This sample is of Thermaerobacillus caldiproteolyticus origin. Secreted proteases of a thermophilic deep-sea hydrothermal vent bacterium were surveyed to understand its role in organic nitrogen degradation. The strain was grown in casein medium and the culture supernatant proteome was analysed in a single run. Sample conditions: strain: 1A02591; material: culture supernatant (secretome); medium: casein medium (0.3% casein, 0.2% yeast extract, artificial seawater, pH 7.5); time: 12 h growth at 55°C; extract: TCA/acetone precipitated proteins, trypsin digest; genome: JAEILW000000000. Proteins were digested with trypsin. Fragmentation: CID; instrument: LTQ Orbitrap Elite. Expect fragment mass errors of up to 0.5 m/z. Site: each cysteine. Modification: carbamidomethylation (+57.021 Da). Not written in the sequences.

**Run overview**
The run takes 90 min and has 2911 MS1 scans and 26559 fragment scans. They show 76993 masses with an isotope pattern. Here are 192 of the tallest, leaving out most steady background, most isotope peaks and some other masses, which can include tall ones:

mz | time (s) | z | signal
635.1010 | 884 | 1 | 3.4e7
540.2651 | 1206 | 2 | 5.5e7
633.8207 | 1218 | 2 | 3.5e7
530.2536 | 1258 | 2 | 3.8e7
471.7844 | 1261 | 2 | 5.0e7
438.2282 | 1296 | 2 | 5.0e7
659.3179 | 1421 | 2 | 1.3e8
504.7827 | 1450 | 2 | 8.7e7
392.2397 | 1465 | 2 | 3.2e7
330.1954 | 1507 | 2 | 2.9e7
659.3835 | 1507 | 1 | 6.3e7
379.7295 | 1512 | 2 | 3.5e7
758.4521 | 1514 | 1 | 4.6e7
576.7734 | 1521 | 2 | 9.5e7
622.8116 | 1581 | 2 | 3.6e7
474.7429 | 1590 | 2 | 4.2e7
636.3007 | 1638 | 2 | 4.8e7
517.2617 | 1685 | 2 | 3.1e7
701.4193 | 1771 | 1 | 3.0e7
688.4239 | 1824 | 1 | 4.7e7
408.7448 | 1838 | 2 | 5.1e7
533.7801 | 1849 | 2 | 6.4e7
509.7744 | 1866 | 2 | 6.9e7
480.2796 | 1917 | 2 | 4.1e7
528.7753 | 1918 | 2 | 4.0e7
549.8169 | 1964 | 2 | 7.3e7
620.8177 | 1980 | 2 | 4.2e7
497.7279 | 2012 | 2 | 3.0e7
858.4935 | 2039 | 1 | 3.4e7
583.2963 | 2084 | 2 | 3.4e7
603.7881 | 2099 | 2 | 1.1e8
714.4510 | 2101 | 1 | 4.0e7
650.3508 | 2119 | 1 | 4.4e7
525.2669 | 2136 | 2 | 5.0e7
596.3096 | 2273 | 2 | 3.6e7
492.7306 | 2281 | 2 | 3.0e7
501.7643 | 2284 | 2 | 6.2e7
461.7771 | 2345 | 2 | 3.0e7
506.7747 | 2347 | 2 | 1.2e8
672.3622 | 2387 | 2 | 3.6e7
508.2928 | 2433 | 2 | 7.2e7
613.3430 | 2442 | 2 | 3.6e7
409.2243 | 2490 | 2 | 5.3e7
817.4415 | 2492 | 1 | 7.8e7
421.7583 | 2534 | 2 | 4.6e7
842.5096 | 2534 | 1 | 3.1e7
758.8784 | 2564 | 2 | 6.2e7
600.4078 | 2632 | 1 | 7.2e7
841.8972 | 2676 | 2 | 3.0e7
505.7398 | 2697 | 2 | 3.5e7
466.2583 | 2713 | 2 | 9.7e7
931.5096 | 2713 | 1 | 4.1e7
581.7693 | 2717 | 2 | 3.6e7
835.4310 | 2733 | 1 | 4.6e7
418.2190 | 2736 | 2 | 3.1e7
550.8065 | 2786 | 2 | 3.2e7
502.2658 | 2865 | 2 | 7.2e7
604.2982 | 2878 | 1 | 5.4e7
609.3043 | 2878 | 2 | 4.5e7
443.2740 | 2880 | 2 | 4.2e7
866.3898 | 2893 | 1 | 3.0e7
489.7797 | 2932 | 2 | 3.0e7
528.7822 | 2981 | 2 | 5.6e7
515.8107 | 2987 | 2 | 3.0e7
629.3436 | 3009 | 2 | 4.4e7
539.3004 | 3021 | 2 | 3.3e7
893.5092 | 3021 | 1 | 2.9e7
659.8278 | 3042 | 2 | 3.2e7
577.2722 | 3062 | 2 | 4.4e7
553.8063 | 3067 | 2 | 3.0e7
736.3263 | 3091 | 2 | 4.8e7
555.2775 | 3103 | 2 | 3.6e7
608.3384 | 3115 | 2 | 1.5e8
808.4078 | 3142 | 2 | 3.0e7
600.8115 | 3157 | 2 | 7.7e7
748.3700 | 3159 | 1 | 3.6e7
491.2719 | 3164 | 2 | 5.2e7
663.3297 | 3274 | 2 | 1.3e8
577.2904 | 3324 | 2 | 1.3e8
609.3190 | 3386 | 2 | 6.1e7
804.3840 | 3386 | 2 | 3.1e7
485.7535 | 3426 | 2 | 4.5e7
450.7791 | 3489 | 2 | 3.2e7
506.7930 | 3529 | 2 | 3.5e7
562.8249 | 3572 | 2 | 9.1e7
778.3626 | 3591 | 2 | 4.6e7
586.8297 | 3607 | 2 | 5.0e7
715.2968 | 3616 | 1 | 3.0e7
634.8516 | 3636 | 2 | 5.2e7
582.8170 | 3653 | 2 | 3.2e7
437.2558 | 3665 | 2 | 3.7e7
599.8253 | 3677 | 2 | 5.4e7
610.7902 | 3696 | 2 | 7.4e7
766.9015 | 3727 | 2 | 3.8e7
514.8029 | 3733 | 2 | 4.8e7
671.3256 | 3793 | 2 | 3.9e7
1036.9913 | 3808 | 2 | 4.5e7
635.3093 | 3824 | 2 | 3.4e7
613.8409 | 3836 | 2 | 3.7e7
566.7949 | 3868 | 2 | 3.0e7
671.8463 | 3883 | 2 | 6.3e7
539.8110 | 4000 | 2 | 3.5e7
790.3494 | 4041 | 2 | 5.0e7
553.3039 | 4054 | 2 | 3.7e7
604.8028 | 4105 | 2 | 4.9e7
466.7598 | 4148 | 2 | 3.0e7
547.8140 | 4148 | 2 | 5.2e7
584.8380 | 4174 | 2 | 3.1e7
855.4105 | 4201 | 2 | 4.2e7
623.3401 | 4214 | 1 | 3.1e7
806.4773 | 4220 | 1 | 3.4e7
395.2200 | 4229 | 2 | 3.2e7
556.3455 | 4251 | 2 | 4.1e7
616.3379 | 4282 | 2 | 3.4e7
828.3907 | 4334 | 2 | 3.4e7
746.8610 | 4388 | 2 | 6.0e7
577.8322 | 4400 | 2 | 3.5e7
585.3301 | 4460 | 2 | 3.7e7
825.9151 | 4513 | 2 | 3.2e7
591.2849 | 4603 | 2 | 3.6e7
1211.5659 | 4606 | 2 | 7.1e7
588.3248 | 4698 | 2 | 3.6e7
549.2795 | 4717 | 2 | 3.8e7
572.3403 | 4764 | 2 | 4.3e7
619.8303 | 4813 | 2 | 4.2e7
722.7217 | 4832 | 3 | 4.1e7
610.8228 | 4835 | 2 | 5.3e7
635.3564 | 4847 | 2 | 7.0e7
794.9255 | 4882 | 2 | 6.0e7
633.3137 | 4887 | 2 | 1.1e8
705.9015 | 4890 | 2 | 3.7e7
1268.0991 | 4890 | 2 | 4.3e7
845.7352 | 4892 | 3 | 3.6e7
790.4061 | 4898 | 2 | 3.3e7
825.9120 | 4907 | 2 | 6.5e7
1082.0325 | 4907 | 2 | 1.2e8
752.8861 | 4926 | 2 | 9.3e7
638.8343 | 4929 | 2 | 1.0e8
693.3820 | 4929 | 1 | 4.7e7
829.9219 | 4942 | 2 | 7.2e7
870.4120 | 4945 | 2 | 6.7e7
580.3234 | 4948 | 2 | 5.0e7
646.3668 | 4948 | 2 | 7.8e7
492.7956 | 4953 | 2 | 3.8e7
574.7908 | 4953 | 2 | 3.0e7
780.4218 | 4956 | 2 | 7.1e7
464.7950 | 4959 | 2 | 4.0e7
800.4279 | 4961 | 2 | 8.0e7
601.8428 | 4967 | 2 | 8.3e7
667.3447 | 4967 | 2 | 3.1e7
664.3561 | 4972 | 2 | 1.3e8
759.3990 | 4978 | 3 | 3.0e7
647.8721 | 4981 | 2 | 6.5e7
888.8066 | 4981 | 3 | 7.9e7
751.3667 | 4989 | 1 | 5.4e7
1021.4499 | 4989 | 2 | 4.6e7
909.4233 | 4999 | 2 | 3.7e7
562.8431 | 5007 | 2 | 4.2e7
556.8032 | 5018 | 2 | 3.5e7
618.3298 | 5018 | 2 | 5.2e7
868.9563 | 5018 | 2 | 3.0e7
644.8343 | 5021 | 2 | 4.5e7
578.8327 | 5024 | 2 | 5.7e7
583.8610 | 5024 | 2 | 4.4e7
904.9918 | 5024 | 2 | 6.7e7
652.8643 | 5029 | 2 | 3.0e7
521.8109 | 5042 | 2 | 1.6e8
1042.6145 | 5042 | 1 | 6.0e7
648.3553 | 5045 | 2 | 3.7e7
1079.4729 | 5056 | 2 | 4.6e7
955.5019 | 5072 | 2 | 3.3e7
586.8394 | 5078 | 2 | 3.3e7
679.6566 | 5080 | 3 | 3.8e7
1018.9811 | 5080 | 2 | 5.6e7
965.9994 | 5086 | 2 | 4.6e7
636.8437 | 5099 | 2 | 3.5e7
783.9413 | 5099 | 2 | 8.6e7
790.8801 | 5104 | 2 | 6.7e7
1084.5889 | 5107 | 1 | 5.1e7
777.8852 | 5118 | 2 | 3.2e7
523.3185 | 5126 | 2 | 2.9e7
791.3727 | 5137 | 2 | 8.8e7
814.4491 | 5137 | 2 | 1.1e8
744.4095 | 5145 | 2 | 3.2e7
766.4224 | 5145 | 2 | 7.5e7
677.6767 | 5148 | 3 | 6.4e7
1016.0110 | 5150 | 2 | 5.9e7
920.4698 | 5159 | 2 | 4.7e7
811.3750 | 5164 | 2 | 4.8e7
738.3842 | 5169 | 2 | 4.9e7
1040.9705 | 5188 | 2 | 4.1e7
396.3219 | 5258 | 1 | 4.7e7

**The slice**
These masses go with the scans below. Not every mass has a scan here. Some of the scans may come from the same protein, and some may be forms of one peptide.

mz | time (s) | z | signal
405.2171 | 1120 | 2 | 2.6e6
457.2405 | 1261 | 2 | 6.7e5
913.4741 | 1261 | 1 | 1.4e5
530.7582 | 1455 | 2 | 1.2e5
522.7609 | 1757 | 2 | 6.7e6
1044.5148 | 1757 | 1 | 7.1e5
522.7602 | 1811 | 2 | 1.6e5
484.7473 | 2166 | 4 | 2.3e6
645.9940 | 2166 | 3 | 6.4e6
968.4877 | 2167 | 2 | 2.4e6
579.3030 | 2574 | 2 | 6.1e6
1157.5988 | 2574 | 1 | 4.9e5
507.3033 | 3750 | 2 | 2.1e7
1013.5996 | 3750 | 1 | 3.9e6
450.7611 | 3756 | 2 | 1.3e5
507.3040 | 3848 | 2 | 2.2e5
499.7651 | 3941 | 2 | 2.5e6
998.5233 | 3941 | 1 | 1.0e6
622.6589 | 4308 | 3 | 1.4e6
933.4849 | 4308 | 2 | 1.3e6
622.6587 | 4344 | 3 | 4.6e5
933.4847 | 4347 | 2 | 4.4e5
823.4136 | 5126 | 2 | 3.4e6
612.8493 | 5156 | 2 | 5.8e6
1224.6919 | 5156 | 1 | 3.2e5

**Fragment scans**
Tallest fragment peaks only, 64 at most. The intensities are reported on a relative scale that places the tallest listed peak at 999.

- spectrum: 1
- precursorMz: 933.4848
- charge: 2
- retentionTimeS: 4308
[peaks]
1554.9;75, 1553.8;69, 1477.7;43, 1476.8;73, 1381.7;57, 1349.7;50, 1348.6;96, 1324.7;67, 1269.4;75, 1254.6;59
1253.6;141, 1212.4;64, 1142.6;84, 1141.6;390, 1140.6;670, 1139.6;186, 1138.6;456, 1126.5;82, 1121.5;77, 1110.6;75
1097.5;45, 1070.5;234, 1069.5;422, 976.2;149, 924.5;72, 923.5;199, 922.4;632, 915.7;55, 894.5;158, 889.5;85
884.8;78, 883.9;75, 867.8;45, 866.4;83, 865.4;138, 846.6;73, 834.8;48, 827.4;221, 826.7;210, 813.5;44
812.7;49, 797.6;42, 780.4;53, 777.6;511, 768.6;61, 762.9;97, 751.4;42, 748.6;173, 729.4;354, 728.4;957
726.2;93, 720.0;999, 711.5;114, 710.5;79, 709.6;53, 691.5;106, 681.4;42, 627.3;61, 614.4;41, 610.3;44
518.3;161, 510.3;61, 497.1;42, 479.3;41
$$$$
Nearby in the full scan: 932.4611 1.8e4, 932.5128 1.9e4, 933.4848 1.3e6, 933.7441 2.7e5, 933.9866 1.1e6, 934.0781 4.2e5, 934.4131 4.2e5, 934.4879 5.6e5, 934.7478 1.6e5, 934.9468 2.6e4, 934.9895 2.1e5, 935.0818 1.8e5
Peak assignments: 518.3 (y6); 728.4 (y8 +PL); 865.4 (y9 +H); 922.4 (y10 +G); 1069.5 (y11 +F); 1140.6 (y12 +A); 1253.6 (y13 +I); 627.3 (y13^2); 1324.7 (y14 +A); 1381.7 (y15 +G); 691.5 (y15^2); 720.0 (y16^2 +G); 1553.8 (y17 +N[Deamidated]); 777.6 (y17^2); 826.7 (y18^2 +V); 883.9 (y19^2 +N); 726.2 (b8); 1138.6 (b12); 1348.6 (b14 +PL); 1476.8 (b16 +GA); 614.4 (y7-NH3); 780.4 (b9-NH3); 1121.5 (b12-NH3); 1110.6 (a12); 729.4 (y8 iso1); 866.4 (y9 iso1); 923.5 (y10 iso1); 1070.5 (y11 iso1); 1139.6 (b12 iso1); 1141.6 (y12 iso1); 1254.6 (y13 iso1); 1349.7 (b14 iso1); 1477.7 (b16 iso1); 1554.9 (y17 iso1)
Ranked matches:
#1 VNVN[Deamidated]GGAIAFGHPLGASGAR (95%)
Protein: acetyl-CoA C-acyltransferase (HNR31_001949, A0A7V9Z701, Thermaerobacillus caldiproteolyticus)

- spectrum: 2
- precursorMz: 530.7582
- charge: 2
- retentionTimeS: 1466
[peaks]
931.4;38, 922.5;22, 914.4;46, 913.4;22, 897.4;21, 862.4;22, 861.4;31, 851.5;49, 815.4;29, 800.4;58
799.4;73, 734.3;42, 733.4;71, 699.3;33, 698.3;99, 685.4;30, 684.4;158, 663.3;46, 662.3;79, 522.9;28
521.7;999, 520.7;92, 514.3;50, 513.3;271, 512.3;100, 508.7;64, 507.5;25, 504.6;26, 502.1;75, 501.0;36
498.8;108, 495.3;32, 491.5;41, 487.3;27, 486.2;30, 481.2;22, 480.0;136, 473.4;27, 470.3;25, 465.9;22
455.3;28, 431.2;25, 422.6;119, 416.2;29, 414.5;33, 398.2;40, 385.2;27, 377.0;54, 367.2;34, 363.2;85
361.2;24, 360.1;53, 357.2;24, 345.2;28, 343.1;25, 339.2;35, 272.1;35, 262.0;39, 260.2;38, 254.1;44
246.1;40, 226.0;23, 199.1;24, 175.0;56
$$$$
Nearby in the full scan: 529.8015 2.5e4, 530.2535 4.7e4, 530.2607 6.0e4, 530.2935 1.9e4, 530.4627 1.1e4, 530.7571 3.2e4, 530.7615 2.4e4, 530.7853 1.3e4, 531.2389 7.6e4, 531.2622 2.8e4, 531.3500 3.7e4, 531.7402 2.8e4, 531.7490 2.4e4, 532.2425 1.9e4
Peak assignments: 246.1 (y2 +VK); 345.2 (y3 +V); 473.4 (y4 +Q); 684.4 (y6 +PN); 799.4 (y7 +D); 913.4 (y8 +N); 262.0 (b2 +M[Oxidation]N); 377.0 (b3 +D); 815.4 (b7); 914.4 (b8 +V); 360.1 (b3-NH3); 698.3 (b6-H2O); 897.4 (b8-NH3); 521.7 (p-H2O^2); 685.4 (y6 iso1)
Ranked matches:
#1 M[Oxidation]NDPNQVVK (99%)
Protein: phosphoenolpyruvate--glycerone phosphotransferase (HNR31_002858, A0A7V9Z8K9, Thermaerobacillus caldiproteolyticus)

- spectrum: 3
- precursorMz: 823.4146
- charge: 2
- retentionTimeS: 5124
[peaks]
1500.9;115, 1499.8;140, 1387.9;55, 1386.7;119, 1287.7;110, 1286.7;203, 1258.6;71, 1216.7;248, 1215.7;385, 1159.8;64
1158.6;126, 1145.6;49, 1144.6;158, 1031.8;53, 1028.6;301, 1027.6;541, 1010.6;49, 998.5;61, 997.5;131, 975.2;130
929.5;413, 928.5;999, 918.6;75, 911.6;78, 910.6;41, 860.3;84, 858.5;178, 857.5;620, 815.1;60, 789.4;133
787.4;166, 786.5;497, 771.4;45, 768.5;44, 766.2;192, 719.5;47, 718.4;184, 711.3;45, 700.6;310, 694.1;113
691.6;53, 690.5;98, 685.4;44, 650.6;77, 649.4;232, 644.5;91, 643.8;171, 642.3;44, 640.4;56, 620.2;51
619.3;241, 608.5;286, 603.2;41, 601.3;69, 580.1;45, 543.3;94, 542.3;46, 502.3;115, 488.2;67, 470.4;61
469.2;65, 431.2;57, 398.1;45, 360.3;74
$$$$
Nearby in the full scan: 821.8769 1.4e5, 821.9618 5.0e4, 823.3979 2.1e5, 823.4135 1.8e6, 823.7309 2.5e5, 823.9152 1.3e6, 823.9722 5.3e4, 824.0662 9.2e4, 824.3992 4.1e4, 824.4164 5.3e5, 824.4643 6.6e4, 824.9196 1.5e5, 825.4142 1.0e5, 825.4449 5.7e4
Peak assignments: 502.3 (y4); 649.4 (y5 +F); 786.5 (y6 +H); 857.5 (y7 +A); 928.5 (y8 +A); 1027.6 (y9 +V); 1158.6 (y10 +M); 1215.7 (y11 +G); 608.5 (y11^2); 1286.7 (y12 +A); 643.8 (y12^2); 700.6 (y13^2 +L); 766.2 (y14^2 +M); 360.3 (b3 +DML); 431.2 (b4 +A); 488.2 (b5 +G); 619.3 (b6 +M); 718.4 (b7 +V); 789.4 (b8 +A); 860.3 (b9 +A); 997.5 (b10 +H); 1144.6 (b11 +F); 1258.6 (b12 +N); 1386.7 (b13 +Q); 694.1 (b13^2); 1499.8 (b14 +I); 768.5 (y6-H2O); 910.6 (y8-H2O); 911.6 (y8-NH3); 1010.6 (y9-NH3); 601.3 (b6-H2O); 771.4 (b8-H2O); 620.2 (b6 iso1); 719.5 (b7 iso1); 787.4 (y6 iso1); 858.5 (y7 iso1); 929.5 (y8 iso1); 998.5 (b10 iso1); 1028.6 (y9 iso1); 1145.6 (b11 iso1); 1159.8 (y10 iso1); 1216.7 (y11 iso1); 1287.7 (y12 iso1); 1387.9 (b13 iso1); 1500.9 (b14 iso1)
Ranked matches:
#1 DMLAGMVAAHFNQIK (99%)
Protein: phosphoenolpyruvate--glycerone phosphotransferase (HNR31_002858, A0A7V9Z8K9, Thermaerobacillus caldiproteolyticus)

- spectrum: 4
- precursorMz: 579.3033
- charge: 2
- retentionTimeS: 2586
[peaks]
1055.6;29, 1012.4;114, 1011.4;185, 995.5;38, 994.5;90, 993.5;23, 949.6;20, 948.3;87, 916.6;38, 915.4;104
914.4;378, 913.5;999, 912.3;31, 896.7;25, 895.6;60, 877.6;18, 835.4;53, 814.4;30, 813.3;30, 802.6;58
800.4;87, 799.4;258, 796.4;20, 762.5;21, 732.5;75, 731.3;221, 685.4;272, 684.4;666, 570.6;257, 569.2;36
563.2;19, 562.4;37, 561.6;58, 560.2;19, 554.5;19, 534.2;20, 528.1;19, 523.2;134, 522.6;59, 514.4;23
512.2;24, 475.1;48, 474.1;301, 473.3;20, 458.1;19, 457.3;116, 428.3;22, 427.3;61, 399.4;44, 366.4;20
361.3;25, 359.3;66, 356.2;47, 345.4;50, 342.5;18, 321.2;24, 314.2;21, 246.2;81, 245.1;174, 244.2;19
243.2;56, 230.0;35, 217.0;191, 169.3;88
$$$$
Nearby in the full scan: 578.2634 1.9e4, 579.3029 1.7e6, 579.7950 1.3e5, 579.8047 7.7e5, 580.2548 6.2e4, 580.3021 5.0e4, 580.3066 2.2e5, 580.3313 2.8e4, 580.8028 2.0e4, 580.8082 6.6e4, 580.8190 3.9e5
Against scan 2, this peptide measures about 97.09 Da heavier. The peaks in common include scan 2's y3, y4, y6, y7 and y8. Shifted by that mass: that scan's b2 to 359.3 (b3 here), b3 to 474.1 (b4 here), b7 to 912.3 (b8 here), b8 to 1011.4 (b9 here).
Peak assignments: 345.4 (y3 +VVK); 473.3 (y4 +Q); 684.4 (y6 +PN); 799.4 (y7 +D); 913.5 (y8 +N); 523.2 (y9^2 +M); 245.1 (b2 +LM); 359.3 (b3 +N); 474.1 (b4 +D); 813.3 (b7 +PNQ); 912.3 (b8 +V); 1011.4 (b9 +V); 796.4 (b7-NH3); 993.5 (b9-H2O); 994.5 (b9-NH3); 217.0 (a2); 457.3 (b4-NH3 or y8^2); 570.6 (p-H2O^2); 475.1 (b4 iso1); 800.4 (y7 iso1); 914.4 (y8 iso1); 995.5 (b9-NH3 iso1); 1012.4 (b9 iso1)
Ranked matches:
#1 LMNDPNQVVK (99%)
Protein: phosphoenolpyruvate--glycerone phosphotransferase (HNR31_002858, A0A7V9Z8K9, Thermaerobacillus caldiproteolyticus)

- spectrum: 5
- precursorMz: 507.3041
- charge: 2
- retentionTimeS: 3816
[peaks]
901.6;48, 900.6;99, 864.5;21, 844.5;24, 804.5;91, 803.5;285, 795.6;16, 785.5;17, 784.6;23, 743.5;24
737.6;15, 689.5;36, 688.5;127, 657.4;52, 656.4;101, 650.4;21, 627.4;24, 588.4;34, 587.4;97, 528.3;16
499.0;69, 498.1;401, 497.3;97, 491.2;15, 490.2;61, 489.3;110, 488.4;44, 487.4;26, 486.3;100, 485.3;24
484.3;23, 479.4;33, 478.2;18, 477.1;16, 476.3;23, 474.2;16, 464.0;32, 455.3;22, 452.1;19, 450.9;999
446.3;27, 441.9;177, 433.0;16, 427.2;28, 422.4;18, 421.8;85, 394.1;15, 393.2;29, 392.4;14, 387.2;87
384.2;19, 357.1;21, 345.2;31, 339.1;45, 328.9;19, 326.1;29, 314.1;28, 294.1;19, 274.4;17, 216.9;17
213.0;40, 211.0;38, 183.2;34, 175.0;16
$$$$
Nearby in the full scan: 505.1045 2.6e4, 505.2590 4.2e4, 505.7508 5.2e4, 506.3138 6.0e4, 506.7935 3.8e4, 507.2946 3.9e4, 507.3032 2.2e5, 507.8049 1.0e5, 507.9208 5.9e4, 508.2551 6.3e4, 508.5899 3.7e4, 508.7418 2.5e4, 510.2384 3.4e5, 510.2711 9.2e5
Peak assignments: 387.2 (y3 +IVR); 486.3 (y4 +V); 587.4 (y5 +T); 688.5 (y6 +T); 803.5 (y7 +D); 900.6 (y8 +P); 450.9 (y8^2); 211.0 (b2 +LP); 326.1 (b3 +D); 427.2 (b4 +T); 528.3 (b5 +T); 627.4 (b6 +V); 441.9 (y8-H2O^2); 183.2 (a2); 498.1 (p-H2O^2); 487.4 (y4 iso1); 588.4 (y5 iso1); 689.5 (y6 iso1); 804.5 (y7 iso1); 901.6 (y8 iso1)
Ranked matches:
#1 LPDTTVIVR (99%)
Protein: phosphoenolpyruvate--glycerone phosphotransferase (HNR31_002858, A0A7V9Z8K9, Thermaerobacillus caldiproteolyticus)

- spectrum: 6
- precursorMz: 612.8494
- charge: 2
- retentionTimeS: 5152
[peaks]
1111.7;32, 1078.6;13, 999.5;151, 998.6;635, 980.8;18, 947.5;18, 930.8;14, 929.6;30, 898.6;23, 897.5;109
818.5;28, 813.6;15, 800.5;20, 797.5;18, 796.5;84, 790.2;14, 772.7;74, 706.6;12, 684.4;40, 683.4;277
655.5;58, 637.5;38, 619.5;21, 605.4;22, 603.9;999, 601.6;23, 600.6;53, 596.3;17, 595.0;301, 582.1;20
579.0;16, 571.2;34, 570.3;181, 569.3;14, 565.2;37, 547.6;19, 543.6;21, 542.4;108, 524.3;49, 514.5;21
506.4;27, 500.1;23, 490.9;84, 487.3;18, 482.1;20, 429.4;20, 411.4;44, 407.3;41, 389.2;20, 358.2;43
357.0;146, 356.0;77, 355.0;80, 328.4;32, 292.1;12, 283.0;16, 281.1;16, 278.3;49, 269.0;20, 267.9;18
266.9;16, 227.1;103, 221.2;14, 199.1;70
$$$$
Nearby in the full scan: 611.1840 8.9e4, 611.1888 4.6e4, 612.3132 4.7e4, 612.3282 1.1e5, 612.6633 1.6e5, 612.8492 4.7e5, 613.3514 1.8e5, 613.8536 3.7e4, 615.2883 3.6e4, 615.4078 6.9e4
Peak assignments: 278.3 (y2 +MK); 407.3 (y3 +E); 570.3 (y4 +Y); 683.4 (y5 +I); 796.5 (y6 +L); 897.5 (y7 +T); 998.6 (y8 +T); 1111.7 (y9 +L); 227.1 (b2 +IL); 328.4 (b3 +T); 429.4 (b4 +T); 542.4 (b5 +L); 655.5 (b6 +I); 818.5 (b7 +Y); 947.5 (b8 +E); 1078.6 (b9 +M); 490.9 (y8-H2O^2); 411.4 (b4-H2O); 524.3 (b5-H2O); 637.5 (b6-H2O); 800.5 (b7-H2O); 929.6 (b8-H2O); 199.1 (a2); 603.9 (p-H2O^2); 571.2 (y4 iso1); 684.4 (y5 iso1); 797.5 (y6 iso1); 898.6 (y7 iso1); 930.8 (b8-H2O iso1); 999.5 (y8 iso1)
Ranked matches:
#1 ILTTLIYEMK (99%)
Protein: acetyl-CoA C-acyltransferase (HNR31_001949, A0A7V9Z701, Thermaerobacillus caldiproteolyticus)

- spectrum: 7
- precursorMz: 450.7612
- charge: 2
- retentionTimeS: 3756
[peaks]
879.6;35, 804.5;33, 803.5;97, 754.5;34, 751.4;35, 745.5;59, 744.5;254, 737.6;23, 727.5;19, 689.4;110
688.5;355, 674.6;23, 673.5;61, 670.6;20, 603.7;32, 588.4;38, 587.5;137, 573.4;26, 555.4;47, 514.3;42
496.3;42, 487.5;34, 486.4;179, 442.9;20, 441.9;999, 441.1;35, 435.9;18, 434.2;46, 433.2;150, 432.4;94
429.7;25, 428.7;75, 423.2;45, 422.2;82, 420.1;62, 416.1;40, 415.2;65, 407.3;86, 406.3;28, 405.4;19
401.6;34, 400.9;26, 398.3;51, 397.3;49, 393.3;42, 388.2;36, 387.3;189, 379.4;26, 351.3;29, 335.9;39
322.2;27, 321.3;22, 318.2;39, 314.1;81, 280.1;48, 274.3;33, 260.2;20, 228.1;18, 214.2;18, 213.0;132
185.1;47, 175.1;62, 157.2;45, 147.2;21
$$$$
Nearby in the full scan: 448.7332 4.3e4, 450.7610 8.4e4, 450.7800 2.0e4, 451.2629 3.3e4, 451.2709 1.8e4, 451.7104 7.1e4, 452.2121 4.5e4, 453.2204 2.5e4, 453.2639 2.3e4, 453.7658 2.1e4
Against scan 5, this peptide measures about 113.09 Da lighter. Recurring here: scan 5's y3, y4, y5, y6 and y7. Shifted by that mass: that scan's b3 to 213.0 (b2 here), b4 to 314.1 (b3 here), b5 to 415.2 (b4 here), b6 to 514.3 (b5 here).
Peak assignments: 175.1 (y1 +R); 274.3 (y2 +V); 387.3 (y3 +I); 486.4 (y4 +V); 587.5 (y5 +T); 688.5 (y6 +T); 803.5 (y7 +D); 213.0 (b2 +PD); 314.1 (b3 +T); 415.2 (b4 +T); 514.3 (b5 +V); 496.3 (b5-H2O); 185.1 (a2); 441.9 (p-H2O^2); 388.2 (y3 iso1); 487.5 (y4 iso1); 588.4 (y5 iso1); 689.4 (y6 iso1); 804.5 (y7 iso1)
Ranked matches:
#1 PDTTVIVR (99%)
Protein: phosphoenolpyruvate--glycerone phosphotransferase (HNR31_002858, A0A7V9Z8K9, Thermaerobacillus caldiproteolyticus)

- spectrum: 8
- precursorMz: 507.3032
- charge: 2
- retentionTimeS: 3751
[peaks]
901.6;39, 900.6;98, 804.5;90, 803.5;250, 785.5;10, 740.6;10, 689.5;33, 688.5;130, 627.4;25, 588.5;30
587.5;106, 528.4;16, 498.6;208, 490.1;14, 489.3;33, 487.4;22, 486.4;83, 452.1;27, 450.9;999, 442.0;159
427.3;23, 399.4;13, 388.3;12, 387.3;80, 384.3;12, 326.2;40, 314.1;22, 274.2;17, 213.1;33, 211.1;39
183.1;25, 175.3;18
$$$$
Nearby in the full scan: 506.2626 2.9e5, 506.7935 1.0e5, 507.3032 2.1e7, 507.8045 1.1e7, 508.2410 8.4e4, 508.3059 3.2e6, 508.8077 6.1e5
The same precursor as scan 5. Shared peaks include that scan's b6, y3, y4, y5, y6, y7, y8 and y8^2.
Peak assignments: 274.2 (y2 +VR); 387.3 (y3 +I); 486.4 (y4 +V); 587.5 (y5 +T); 688.5 (y6 +T); 803.5 (y7 +D); 900.6 (y8 +P); 450.9 (y8^2); 211.1 (b2 +LP); 326.2 (b3 +D); 427.3 (b4 +T); 528.4 (b5 +T); 627.4 (b6 +V); 785.5 (y7-H2O); 442.0 (y8-H2O^2); 183.1 (a2); 498.6 (p-H2O^2); 388.3 (y3 iso1); 487.4 (y4 iso1); 588.5 (y5 iso1); 689.5 (y6 iso1); 804.5 (y7 iso1); 901.6 (y8 iso1)
Ranked matches:
#1 LPDTTVIVR (99%)
Protein: phosphoenolpyruvate--glycerone phosphotransferase (HNR31_002858, A0A7V9Z8K9, Thermaerobacillus caldiproteolyticus)

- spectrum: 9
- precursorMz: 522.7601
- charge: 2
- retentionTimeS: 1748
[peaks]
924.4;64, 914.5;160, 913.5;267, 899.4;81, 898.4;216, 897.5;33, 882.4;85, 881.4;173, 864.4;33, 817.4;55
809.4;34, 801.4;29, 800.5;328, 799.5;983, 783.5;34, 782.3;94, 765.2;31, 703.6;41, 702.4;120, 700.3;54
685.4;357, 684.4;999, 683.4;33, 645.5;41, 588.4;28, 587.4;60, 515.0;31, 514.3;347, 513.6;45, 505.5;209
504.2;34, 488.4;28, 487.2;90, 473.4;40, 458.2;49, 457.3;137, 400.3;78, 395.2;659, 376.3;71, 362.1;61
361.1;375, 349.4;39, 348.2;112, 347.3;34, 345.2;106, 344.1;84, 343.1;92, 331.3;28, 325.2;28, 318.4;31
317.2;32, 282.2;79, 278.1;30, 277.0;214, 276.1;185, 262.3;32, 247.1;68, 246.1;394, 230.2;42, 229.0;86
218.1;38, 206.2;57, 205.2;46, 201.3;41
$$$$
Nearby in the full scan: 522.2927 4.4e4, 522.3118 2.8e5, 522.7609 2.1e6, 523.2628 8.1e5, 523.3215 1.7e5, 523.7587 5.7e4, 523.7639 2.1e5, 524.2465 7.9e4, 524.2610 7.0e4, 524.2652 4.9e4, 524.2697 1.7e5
Against scan 2, this peptide measures about 16.00 Da lighter. Shared peaks include that scan's y3, y4, y6, y7 and y8. Shifted by that mass: that scan's b3 to 361.1, b8 to 898.4.
Peak assignments: 345.2 (y3 +VVK); 473.4 (y4 +Q); 587.4 (y5 +N); 684.4 (y6 +P); 799.5 (y7 +D); 913.5 (y8 +N); 457.3 (y8^2); 361.1 (b3 +MND); 700.3 (b6 +PNQ); 898.4 (b8 +VV); 229.0 (b2-NH3); 343.1 (b3-H2O); 782.3 (b7-NH3); 881.4 (b8-NH3); 218.1 (a2); 246.1 (b2 or y2); 362.1 (b3 iso1); 588.4 (y5 iso1); 685.4 (y6 iso1); 800.5 (y7 iso1); 882.4 (b8-NH3 iso1); 899.4 (b8 iso1); 914.5 (y8 iso1)
Ranked matches:
#1 MNDPNQVVK (99%)
Protein: phosphoenolpyruvate--glycerone phosphotransferase (HNR31_002858, A0A7V9Z8K9, Thermaerobacillus caldiproteolyticus)

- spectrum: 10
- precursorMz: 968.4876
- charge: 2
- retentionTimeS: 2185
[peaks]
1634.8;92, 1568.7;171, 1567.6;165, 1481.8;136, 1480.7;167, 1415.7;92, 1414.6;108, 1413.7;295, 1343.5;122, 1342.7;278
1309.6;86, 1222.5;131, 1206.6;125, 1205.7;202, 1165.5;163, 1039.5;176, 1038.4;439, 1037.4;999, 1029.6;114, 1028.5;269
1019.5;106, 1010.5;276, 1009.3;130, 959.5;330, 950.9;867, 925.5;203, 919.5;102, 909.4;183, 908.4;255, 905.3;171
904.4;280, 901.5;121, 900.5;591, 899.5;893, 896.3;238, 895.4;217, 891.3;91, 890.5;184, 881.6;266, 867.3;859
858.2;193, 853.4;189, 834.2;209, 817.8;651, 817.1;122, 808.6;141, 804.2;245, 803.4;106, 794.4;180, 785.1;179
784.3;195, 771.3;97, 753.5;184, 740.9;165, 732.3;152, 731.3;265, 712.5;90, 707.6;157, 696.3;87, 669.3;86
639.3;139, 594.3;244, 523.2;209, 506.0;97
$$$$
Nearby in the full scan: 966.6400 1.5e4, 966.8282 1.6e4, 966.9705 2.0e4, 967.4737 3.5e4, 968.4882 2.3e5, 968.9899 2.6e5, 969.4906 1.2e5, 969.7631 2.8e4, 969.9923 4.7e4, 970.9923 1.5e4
Peak assignments: 523.2 (y5); 594.3 (y6 +A); 731.3 (y7 +H); 899.5 (y9 +PA); 1028.5 (y10 +E); 1165.5 (y11 +H); 1222.5 (y12 +G); 1309.6 (y13 +S); 712.5 (y15^2 +GG); 1480.7 (y16 +G); 740.9 (y16^2); 1567.6 (y17 +S); 771.3 (b10); 908.4 (b11 +H); 1037.4 (b12 +E); 1205.7 (b14 +PA); 1342.7 (b15 +H); 1413.7 (b16 +A); 817.8 (b18^2 +GY); 867.3 (b19^2 +V); 1010.5 (y10-H2O); 696.3 (b9-H2O); 1019.5 (b12-H2O); 784.3 (y8-H2O or y17^2); 890.5 (y19^2 or b11-H2O); 959.5 (p-H2O^2); 732.3 (y7 iso1); 900.5 (y9 iso1); 909.4 (b11 iso1); 1029.6 (y10 iso1); 1038.4 (b12 iso1); 1206.6 (b14 iso1); 1343.5 (b15 iso1); 1414.6 (b16 iso1); 1481.8 (y16 iso1); 1568.7 (y17 iso1)
Ranked matches:
#1 VGLVSGGGSGHEPAHAGYVGK (99%)
Protein: phosphoenolpyruvate--glycerone phosphotransferase (HNR31_002858, A0A7V9Z8K9, Thermaerobacillus caldiproteolyticus)

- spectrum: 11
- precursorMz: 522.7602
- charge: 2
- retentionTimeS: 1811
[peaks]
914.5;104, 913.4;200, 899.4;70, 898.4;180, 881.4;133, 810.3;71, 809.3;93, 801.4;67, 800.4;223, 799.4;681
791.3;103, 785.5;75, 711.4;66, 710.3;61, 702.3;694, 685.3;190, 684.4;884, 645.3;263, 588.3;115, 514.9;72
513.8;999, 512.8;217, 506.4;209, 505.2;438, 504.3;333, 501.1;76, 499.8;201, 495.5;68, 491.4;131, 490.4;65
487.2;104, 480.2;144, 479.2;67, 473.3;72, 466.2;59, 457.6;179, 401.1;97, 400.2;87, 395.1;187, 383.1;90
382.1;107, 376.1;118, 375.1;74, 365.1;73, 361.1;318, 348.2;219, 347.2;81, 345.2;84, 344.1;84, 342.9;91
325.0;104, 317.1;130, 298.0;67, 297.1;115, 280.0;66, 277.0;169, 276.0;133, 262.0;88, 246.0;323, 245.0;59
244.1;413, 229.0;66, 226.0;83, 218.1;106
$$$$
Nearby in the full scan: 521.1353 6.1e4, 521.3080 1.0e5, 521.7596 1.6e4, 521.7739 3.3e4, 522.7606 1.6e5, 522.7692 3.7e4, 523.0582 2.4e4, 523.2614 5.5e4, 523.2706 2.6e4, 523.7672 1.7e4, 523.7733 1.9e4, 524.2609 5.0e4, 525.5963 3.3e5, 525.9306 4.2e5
Same precursor as scan 9. The peaks in common include that scan's b3, b8, y3, y4, y6, y7 and y8.
Peak assignments: 345.2 (y3 +VVK); 473.3 (y4 +Q); 684.4 (y6 +PN); 799.4 (y7 +D); 400.2 (y7^2); 913.4 (y8 +N); 246.0 (b2 +MN); 361.1 (b3 +D); 898.4 (b8); 229.0 (b2-NH3); 881.4 (b8-NH3); 218.1 (a2); 342.9 (y6^2 or b3-H2O); 513.8 (p-H2O^2); 685.3 (y6 iso1); 800.4 (y7 iso1); 899.4 (b8 iso1); 914.5 (y8 iso1)
Ranked matches:
#1 MNDPNQVVK (99%)
Protein: phosphoenolpyruvate--glycerone phosphotransferase (HNR31_002858, A0A7V9Z8K9, Thermaerobacillus caldiproteolyticus)

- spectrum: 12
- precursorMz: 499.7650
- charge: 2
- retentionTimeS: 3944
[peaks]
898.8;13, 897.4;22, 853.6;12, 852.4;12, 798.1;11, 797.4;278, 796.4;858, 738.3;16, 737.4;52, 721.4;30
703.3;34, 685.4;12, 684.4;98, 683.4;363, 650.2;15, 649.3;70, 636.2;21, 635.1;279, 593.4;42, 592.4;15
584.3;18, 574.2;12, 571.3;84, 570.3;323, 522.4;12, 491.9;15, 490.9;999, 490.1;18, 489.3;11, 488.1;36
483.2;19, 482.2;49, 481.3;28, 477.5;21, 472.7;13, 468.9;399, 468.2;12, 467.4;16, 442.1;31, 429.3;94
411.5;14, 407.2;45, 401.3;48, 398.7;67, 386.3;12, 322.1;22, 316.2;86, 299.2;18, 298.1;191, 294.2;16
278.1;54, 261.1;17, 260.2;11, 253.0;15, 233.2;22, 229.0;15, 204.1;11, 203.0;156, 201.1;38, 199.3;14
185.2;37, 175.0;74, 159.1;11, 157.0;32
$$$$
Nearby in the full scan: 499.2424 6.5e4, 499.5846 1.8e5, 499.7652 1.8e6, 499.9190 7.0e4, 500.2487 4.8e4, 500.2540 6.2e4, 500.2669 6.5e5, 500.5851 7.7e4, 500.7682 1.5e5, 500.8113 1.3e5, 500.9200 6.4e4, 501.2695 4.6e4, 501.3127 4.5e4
Relative to scan 6, the neutral mass is about 226.17 Da lighter. The peaks in common include that scan's y2, y3, y4, y5, y6 and y7. Moved by the same mass: scan 6's b4 to 203.0 (b2 here), b5 to 316.2 (b3 here), b6 to 429.3 (b4 here), b8 to 721.4 (b6 here).
Peak assignments: 278.1 (y2 +MK); 407.2 (y3 +E); 570.3 (y4 +Y); 683.4 (y5 +I); 796.4 (y6 +L); 398.7 (y6^2); 897.4 (y7 +T); 203.0 (b2 +TT); 316.2 (b3 +L); 429.3 (b4 +I); 721.4 (b6 +YE); 185.2 (b2-H2O); 298.1 (b3-H2O); 703.3 (b6-H2O); 175.0 (a2); 401.3 (a4); 490.9 (p-H2O^2); 571.3 (y4 iso1); 684.4 (y5 iso1); 797.4 (y6 iso1)
Ranked matches:
#1 TTLIYEMK (99%)
Protein: acetyl-CoA C-acyltransferase (HNR31_001949, A0A7V9Z701, Thermaerobacillus caldiproteolyticus)

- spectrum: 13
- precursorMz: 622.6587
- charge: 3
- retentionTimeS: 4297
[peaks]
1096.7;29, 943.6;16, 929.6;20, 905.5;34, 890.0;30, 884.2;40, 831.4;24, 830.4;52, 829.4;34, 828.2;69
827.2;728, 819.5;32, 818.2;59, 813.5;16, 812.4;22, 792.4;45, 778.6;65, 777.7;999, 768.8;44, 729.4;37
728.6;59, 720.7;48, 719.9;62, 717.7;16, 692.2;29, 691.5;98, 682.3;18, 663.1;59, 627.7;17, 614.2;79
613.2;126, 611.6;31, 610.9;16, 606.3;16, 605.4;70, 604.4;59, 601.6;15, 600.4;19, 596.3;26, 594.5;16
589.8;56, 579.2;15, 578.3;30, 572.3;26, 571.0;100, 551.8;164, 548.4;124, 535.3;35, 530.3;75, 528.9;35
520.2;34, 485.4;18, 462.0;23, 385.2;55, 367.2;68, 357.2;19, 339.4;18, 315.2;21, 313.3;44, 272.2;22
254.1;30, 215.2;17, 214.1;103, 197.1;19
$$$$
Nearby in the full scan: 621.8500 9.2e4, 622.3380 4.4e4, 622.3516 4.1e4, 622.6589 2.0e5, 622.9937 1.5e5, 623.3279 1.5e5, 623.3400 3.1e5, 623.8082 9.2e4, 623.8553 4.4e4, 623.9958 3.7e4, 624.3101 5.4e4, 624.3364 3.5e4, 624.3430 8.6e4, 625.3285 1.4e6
The same neutral mass as scan 1, at another charge and at about the same time. Shared peaks include scan 1's y15^2, y16^2, y17^2, y18^2 and y19^2.
Peak assignments: 535.3 (y11^2); 571.0 (y12^2 +A); 663.1 (y14^2 +AI); 691.5 (y15^2 +G); 719.9 (y16^2 +G); 777.7 (y17^2 +N[Deamidated]); 827.2 (y18^2 +V); 551.8 (y18^3); 884.2 (y19^2 +N); 214.1 (b2 +VN); 313.3 (b3 +V); 613.2 (b7); 596.3 (b7-NH3)
Ranked matches:
#1 VNVN[Deamidated]GGAIAFGHPLGASGAR (98%)
Protein: acetyl-CoA C-acyltransferase (HNR31_001949, A0A7V9Z701, Thermaerobacillus caldiproteolyticus)

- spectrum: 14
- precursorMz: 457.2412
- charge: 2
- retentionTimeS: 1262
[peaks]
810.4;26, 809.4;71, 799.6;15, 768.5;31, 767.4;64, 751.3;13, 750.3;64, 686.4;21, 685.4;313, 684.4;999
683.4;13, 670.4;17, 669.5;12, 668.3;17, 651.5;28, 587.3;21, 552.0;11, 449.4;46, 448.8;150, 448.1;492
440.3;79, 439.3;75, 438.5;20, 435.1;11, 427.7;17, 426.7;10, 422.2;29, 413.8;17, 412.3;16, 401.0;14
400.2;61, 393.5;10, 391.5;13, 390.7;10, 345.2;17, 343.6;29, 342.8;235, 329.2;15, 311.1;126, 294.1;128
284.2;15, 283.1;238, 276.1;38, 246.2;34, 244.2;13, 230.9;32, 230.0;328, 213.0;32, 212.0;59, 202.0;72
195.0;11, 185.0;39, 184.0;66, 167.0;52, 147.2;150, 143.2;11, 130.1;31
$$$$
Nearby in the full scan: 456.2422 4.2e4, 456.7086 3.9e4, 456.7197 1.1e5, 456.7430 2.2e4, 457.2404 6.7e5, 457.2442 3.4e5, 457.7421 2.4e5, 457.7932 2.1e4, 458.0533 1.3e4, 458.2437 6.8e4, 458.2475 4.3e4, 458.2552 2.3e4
Against scan 9, this peptide measures about 131.04 Da lighter. Shared peaks include that scan's y5 and y6. Shifted by that mass: that scan's b3 to 230.0 (b2 here), b8 to 767.4 (b7 here).
Peak assignments: 147.2 (y1 +K); 246.2 (y2 +V); 587.3 (y5 +NQV); 294.1 (y5^2); 684.4 (y6 +P); 342.8 (y6^2); 400.2 (y7^2 +D); 230.0 (b2 +ND); 668.3 (b6); 767.4 (b7 +V); 130.1 (y1-NH3); 212.0 (b2-H2O); 750.3 (b7-NH3); 448.1 (p-H2O^2); 685.4 (y6 iso1); 751.3 (b7-NH3 iso1); 768.5 (b7 iso1)
Ranked matches:
#1 NDPNQVVK (99%)
Protein: phosphoenolpyruvate--glycerone phosphotransferase (HNR31_002858, A0A7V9Z8K9, Thermaerobacillus caldiproteolyticus)

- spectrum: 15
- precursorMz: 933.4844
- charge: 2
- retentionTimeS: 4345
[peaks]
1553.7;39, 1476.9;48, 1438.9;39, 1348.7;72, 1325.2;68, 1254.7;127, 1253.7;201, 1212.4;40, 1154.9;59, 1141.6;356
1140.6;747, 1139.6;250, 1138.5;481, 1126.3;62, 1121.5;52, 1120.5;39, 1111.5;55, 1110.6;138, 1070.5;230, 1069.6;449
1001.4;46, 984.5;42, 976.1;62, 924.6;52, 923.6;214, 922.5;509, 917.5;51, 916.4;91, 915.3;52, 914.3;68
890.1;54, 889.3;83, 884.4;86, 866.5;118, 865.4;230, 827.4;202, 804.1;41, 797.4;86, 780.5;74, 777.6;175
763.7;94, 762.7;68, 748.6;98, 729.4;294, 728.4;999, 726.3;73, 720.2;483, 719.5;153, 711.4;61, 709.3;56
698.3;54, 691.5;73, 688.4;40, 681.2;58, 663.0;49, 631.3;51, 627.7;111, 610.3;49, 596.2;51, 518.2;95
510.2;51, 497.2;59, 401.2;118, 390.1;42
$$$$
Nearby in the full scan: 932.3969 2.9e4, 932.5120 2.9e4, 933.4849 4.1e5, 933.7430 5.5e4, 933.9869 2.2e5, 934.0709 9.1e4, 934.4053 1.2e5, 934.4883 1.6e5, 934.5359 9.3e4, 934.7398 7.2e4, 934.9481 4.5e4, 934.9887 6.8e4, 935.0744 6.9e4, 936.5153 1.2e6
Same neutral mass as scan 13, in a different charge state. Recurring here: that scan's y14^2, y15^2, y16^2, y17^2, y18^2 and y19^2.
Peak assignments: 390.1 (y4); 518.2 (y6 +GA); 631.3 (y7 +L); 728.4 (y8 +P); 865.4 (y9 +H); 922.5 (y10 +G); 1069.6 (y11 +F); 1140.6 (y12 +A); 1253.7 (y13 +I); 627.7 (y13^2); 663.0 (y14^2 +A); 691.5 (y15^2 +G); 720.2 (y16^2 +G); 1553.7 (y17 +N[Deamidated]); 777.6 (y17^2); 827.4 (y18^2 +V); 884.4 (y19^2 +N); 726.3 (b8); 797.4 (b9 +A); 1001.4 (b11 +FG); 1138.5 (b12 +H); 1348.7 (b14 +PL); 1476.9 (b16 +GA); 711.4 (y8-NH3); 596.2 (b7-NH3); 709.3 (b8-NH3); 780.5 (b9-NH3); 984.5 (b11-NH3); 1120.5 (b12-H2O); 1121.5 (b12-NH3); 698.3 (a8); 1110.6 (a12); 729.4 (y8 iso1); 866.5 (y9 iso1); 923.6 (y10 iso1); 1070.5 (y11 iso1); 1139.6 (b12 iso1); 1141.6 (y12 iso1); 1254.7 (y13 iso1)
Ranked matches:
#1 VNVN[Deamidated]GGAIAFGHPLGASGAR (95%)
Protein: acetyl-CoA C-acyltransferase (HNR31_001949, A0A7V9Z701, Thermaerobacillus caldiproteolyticus)

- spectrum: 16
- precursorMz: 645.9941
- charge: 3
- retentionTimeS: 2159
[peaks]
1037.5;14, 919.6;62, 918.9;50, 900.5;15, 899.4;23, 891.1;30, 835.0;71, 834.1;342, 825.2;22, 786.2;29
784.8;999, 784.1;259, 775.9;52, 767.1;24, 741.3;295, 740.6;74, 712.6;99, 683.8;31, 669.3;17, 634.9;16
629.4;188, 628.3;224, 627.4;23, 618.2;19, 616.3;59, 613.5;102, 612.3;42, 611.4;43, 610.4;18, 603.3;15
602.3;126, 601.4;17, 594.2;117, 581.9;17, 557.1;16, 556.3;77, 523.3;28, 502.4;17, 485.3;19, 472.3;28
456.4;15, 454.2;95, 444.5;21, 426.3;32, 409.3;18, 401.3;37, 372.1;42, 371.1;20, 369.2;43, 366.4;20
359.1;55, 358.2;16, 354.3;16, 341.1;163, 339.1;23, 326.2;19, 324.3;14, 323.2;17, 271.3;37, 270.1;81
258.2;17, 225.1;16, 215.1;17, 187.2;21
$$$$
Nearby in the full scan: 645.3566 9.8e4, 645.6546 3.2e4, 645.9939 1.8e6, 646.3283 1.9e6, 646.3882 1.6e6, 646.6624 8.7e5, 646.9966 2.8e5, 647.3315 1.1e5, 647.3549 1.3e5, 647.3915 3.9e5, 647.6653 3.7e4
Same neutral mass as scan 10, in a different charge state and at about the same time. The peaks in common include scan 10's y5, y6, y9, y15^2 and y16^2.
Peak assignments: 523.3 (y5); 594.2 (y6 +A); 899.4 (y9 +PAH); 683.8 (y14^2); 712.6 (y15^2 +G); 741.3 (y16^2 +G); 784.8 (y17^2 +S); 834.1 (y18^2 +V); 918.9 (y20^2 +GL); 270.1 (b3 +VGL); 369.2 (b4 +V); 627.4 (b8); 341.1 (a4); 900.5 (y9 iso1)
Ranked matches:
#1 VGLVSGGGSGHEPAHAGYVGK (99%)
Protein: phosphoenolpyruvate--glycerone phosphotransferase (HNR31_002858, A0A7V9Z8K9, Thermaerobacillus caldiproteolyticus)

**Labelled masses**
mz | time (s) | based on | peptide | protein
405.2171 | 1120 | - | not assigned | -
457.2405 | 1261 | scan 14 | NDPNQVVK | phosphoenolpyruvate--glycerone phosphotransferase (A0A7V9Z8K9)
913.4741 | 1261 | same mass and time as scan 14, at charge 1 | NDPNQVVK | phosphoenolpyruvate--glycerone phosphotransferase (A0A7V9Z8K9)
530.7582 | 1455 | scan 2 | M[Oxidation]NDPNQVVK | phosphoenolpyruvate--glycerone phosphotransferase (A0A7V9Z8K9)
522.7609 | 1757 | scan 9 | MNDPNQVVK | phosphoenolpyruvate--glycerone phosphotransferase (A0A7V9Z8K9)
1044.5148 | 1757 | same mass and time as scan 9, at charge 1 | MNDPNQVVK | phosphoenolpyruvate--glycerone phosphotransferase (A0A7V9Z8K9)
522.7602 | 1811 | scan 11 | MNDPNQVVK | phosphoenolpyruvate--glycerone phosphotransferase (A0A7V9Z8K9)
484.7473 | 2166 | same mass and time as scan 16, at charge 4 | VGLVSGGGSGHEPAHAGYVGK | phosphoenolpyruvate--glycerone phosphotransferase (A0A7V9Z8K9)
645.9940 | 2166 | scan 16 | VGLVSGGGSGHEPAHAGYVGK | phosphoenolpyruvate--glycerone phosphotransferase (A0A7V9Z8K9)
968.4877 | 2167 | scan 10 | VGLVSGGGSGHEPAHAGYVGK | phosphoenolpyruvate--glycerone phosphotransferase (A0A7V9Z8K9)
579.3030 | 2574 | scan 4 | LMNDPNQVVK | phosphoenolpyruvate--glycerone phosphotransferase (A0A7V9Z8K9)
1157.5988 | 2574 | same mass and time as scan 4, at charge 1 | LMNDPNQVVK | phosphoenolpyruvate--glycerone phosphotransferase (A0A7V9Z8K9)
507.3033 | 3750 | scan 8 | LPDTTVIVR | phosphoenolpyruvate--glycerone phosphotransferase (A0A7V9Z8K9)
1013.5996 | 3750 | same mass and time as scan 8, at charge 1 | LPDTTVIVR | phosphoenolpyruvate--glycerone phosphotransferase (A0A7V9Z8K9)
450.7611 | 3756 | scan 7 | PDTTVIVR | phosphoenolpyruvate--glycerone phosphotransferase (A0A7V9Z8K9)
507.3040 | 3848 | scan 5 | LPDTTVIVR | phosphoenolpyruvate--glycerone phosphotransferase (A0A7V9Z8K9)
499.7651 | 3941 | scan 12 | TTLIYEMK | acetyl-CoA C-acyltransferase (A0A7V9Z701)
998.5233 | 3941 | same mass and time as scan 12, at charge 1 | TTLIYEMK | acetyl-CoA C-acyltransferase (A0A7V9Z701)
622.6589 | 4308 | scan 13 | VNVN[Deamidated]GGAIAFGHPLGASGAR | acetyl-CoA C-acyltransferase (A0A7V9Z701)
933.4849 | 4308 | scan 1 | VNVN[Deamidated]GGAIAFGHPLGASGAR | acetyl-CoA C-acyltransferase (A0A7V9Z701)
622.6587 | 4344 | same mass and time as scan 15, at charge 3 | VNVN[Deamidated]GGAIAFGHPLGASGAR | acetyl-CoA C-acyltransferase (A0A7V9Z701)
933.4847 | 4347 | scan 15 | VNVN[Deamidated]GGAIAFGHPLGASGAR | acetyl-CoA C-acyltransferase (A0A7V9Z701)
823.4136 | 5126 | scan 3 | DMLAGMVAAHFNQIK | phosphoenolpyruvate--glycerone phosphotransferase (A0A7V9Z8K9)
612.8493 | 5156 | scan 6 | ILTTLIYEMK | acetyl-CoA C-acyltransferase (A0A7V9Z701)
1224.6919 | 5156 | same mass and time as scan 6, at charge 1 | ILTTLIYEMK | acetyl-CoA C-acyltransferase (A0A7V9Z701)

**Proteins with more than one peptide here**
- Scans 1, 6, 12, 13 and 15: 3 peptides of acetyl-CoA C-acyltransferase (HNR31_001949, A0A7V9Z701, Thermaerobacillus caldiproteolyticus). These scans cover residues 344-373 of its 401 residues.
- Scans 2, 3, 4, 5, 7, 8, 9, 10, 11, 14 and 16: 7 peptides of phosphoenolpyruvate--glycerone phosphotransferase (HNR31_002858, A0A7V9Z8K9, Thermaerobacillus caldiproteolyticus). These scans cover residues 4-28, 30-38 and 47-67 of its 331 residues.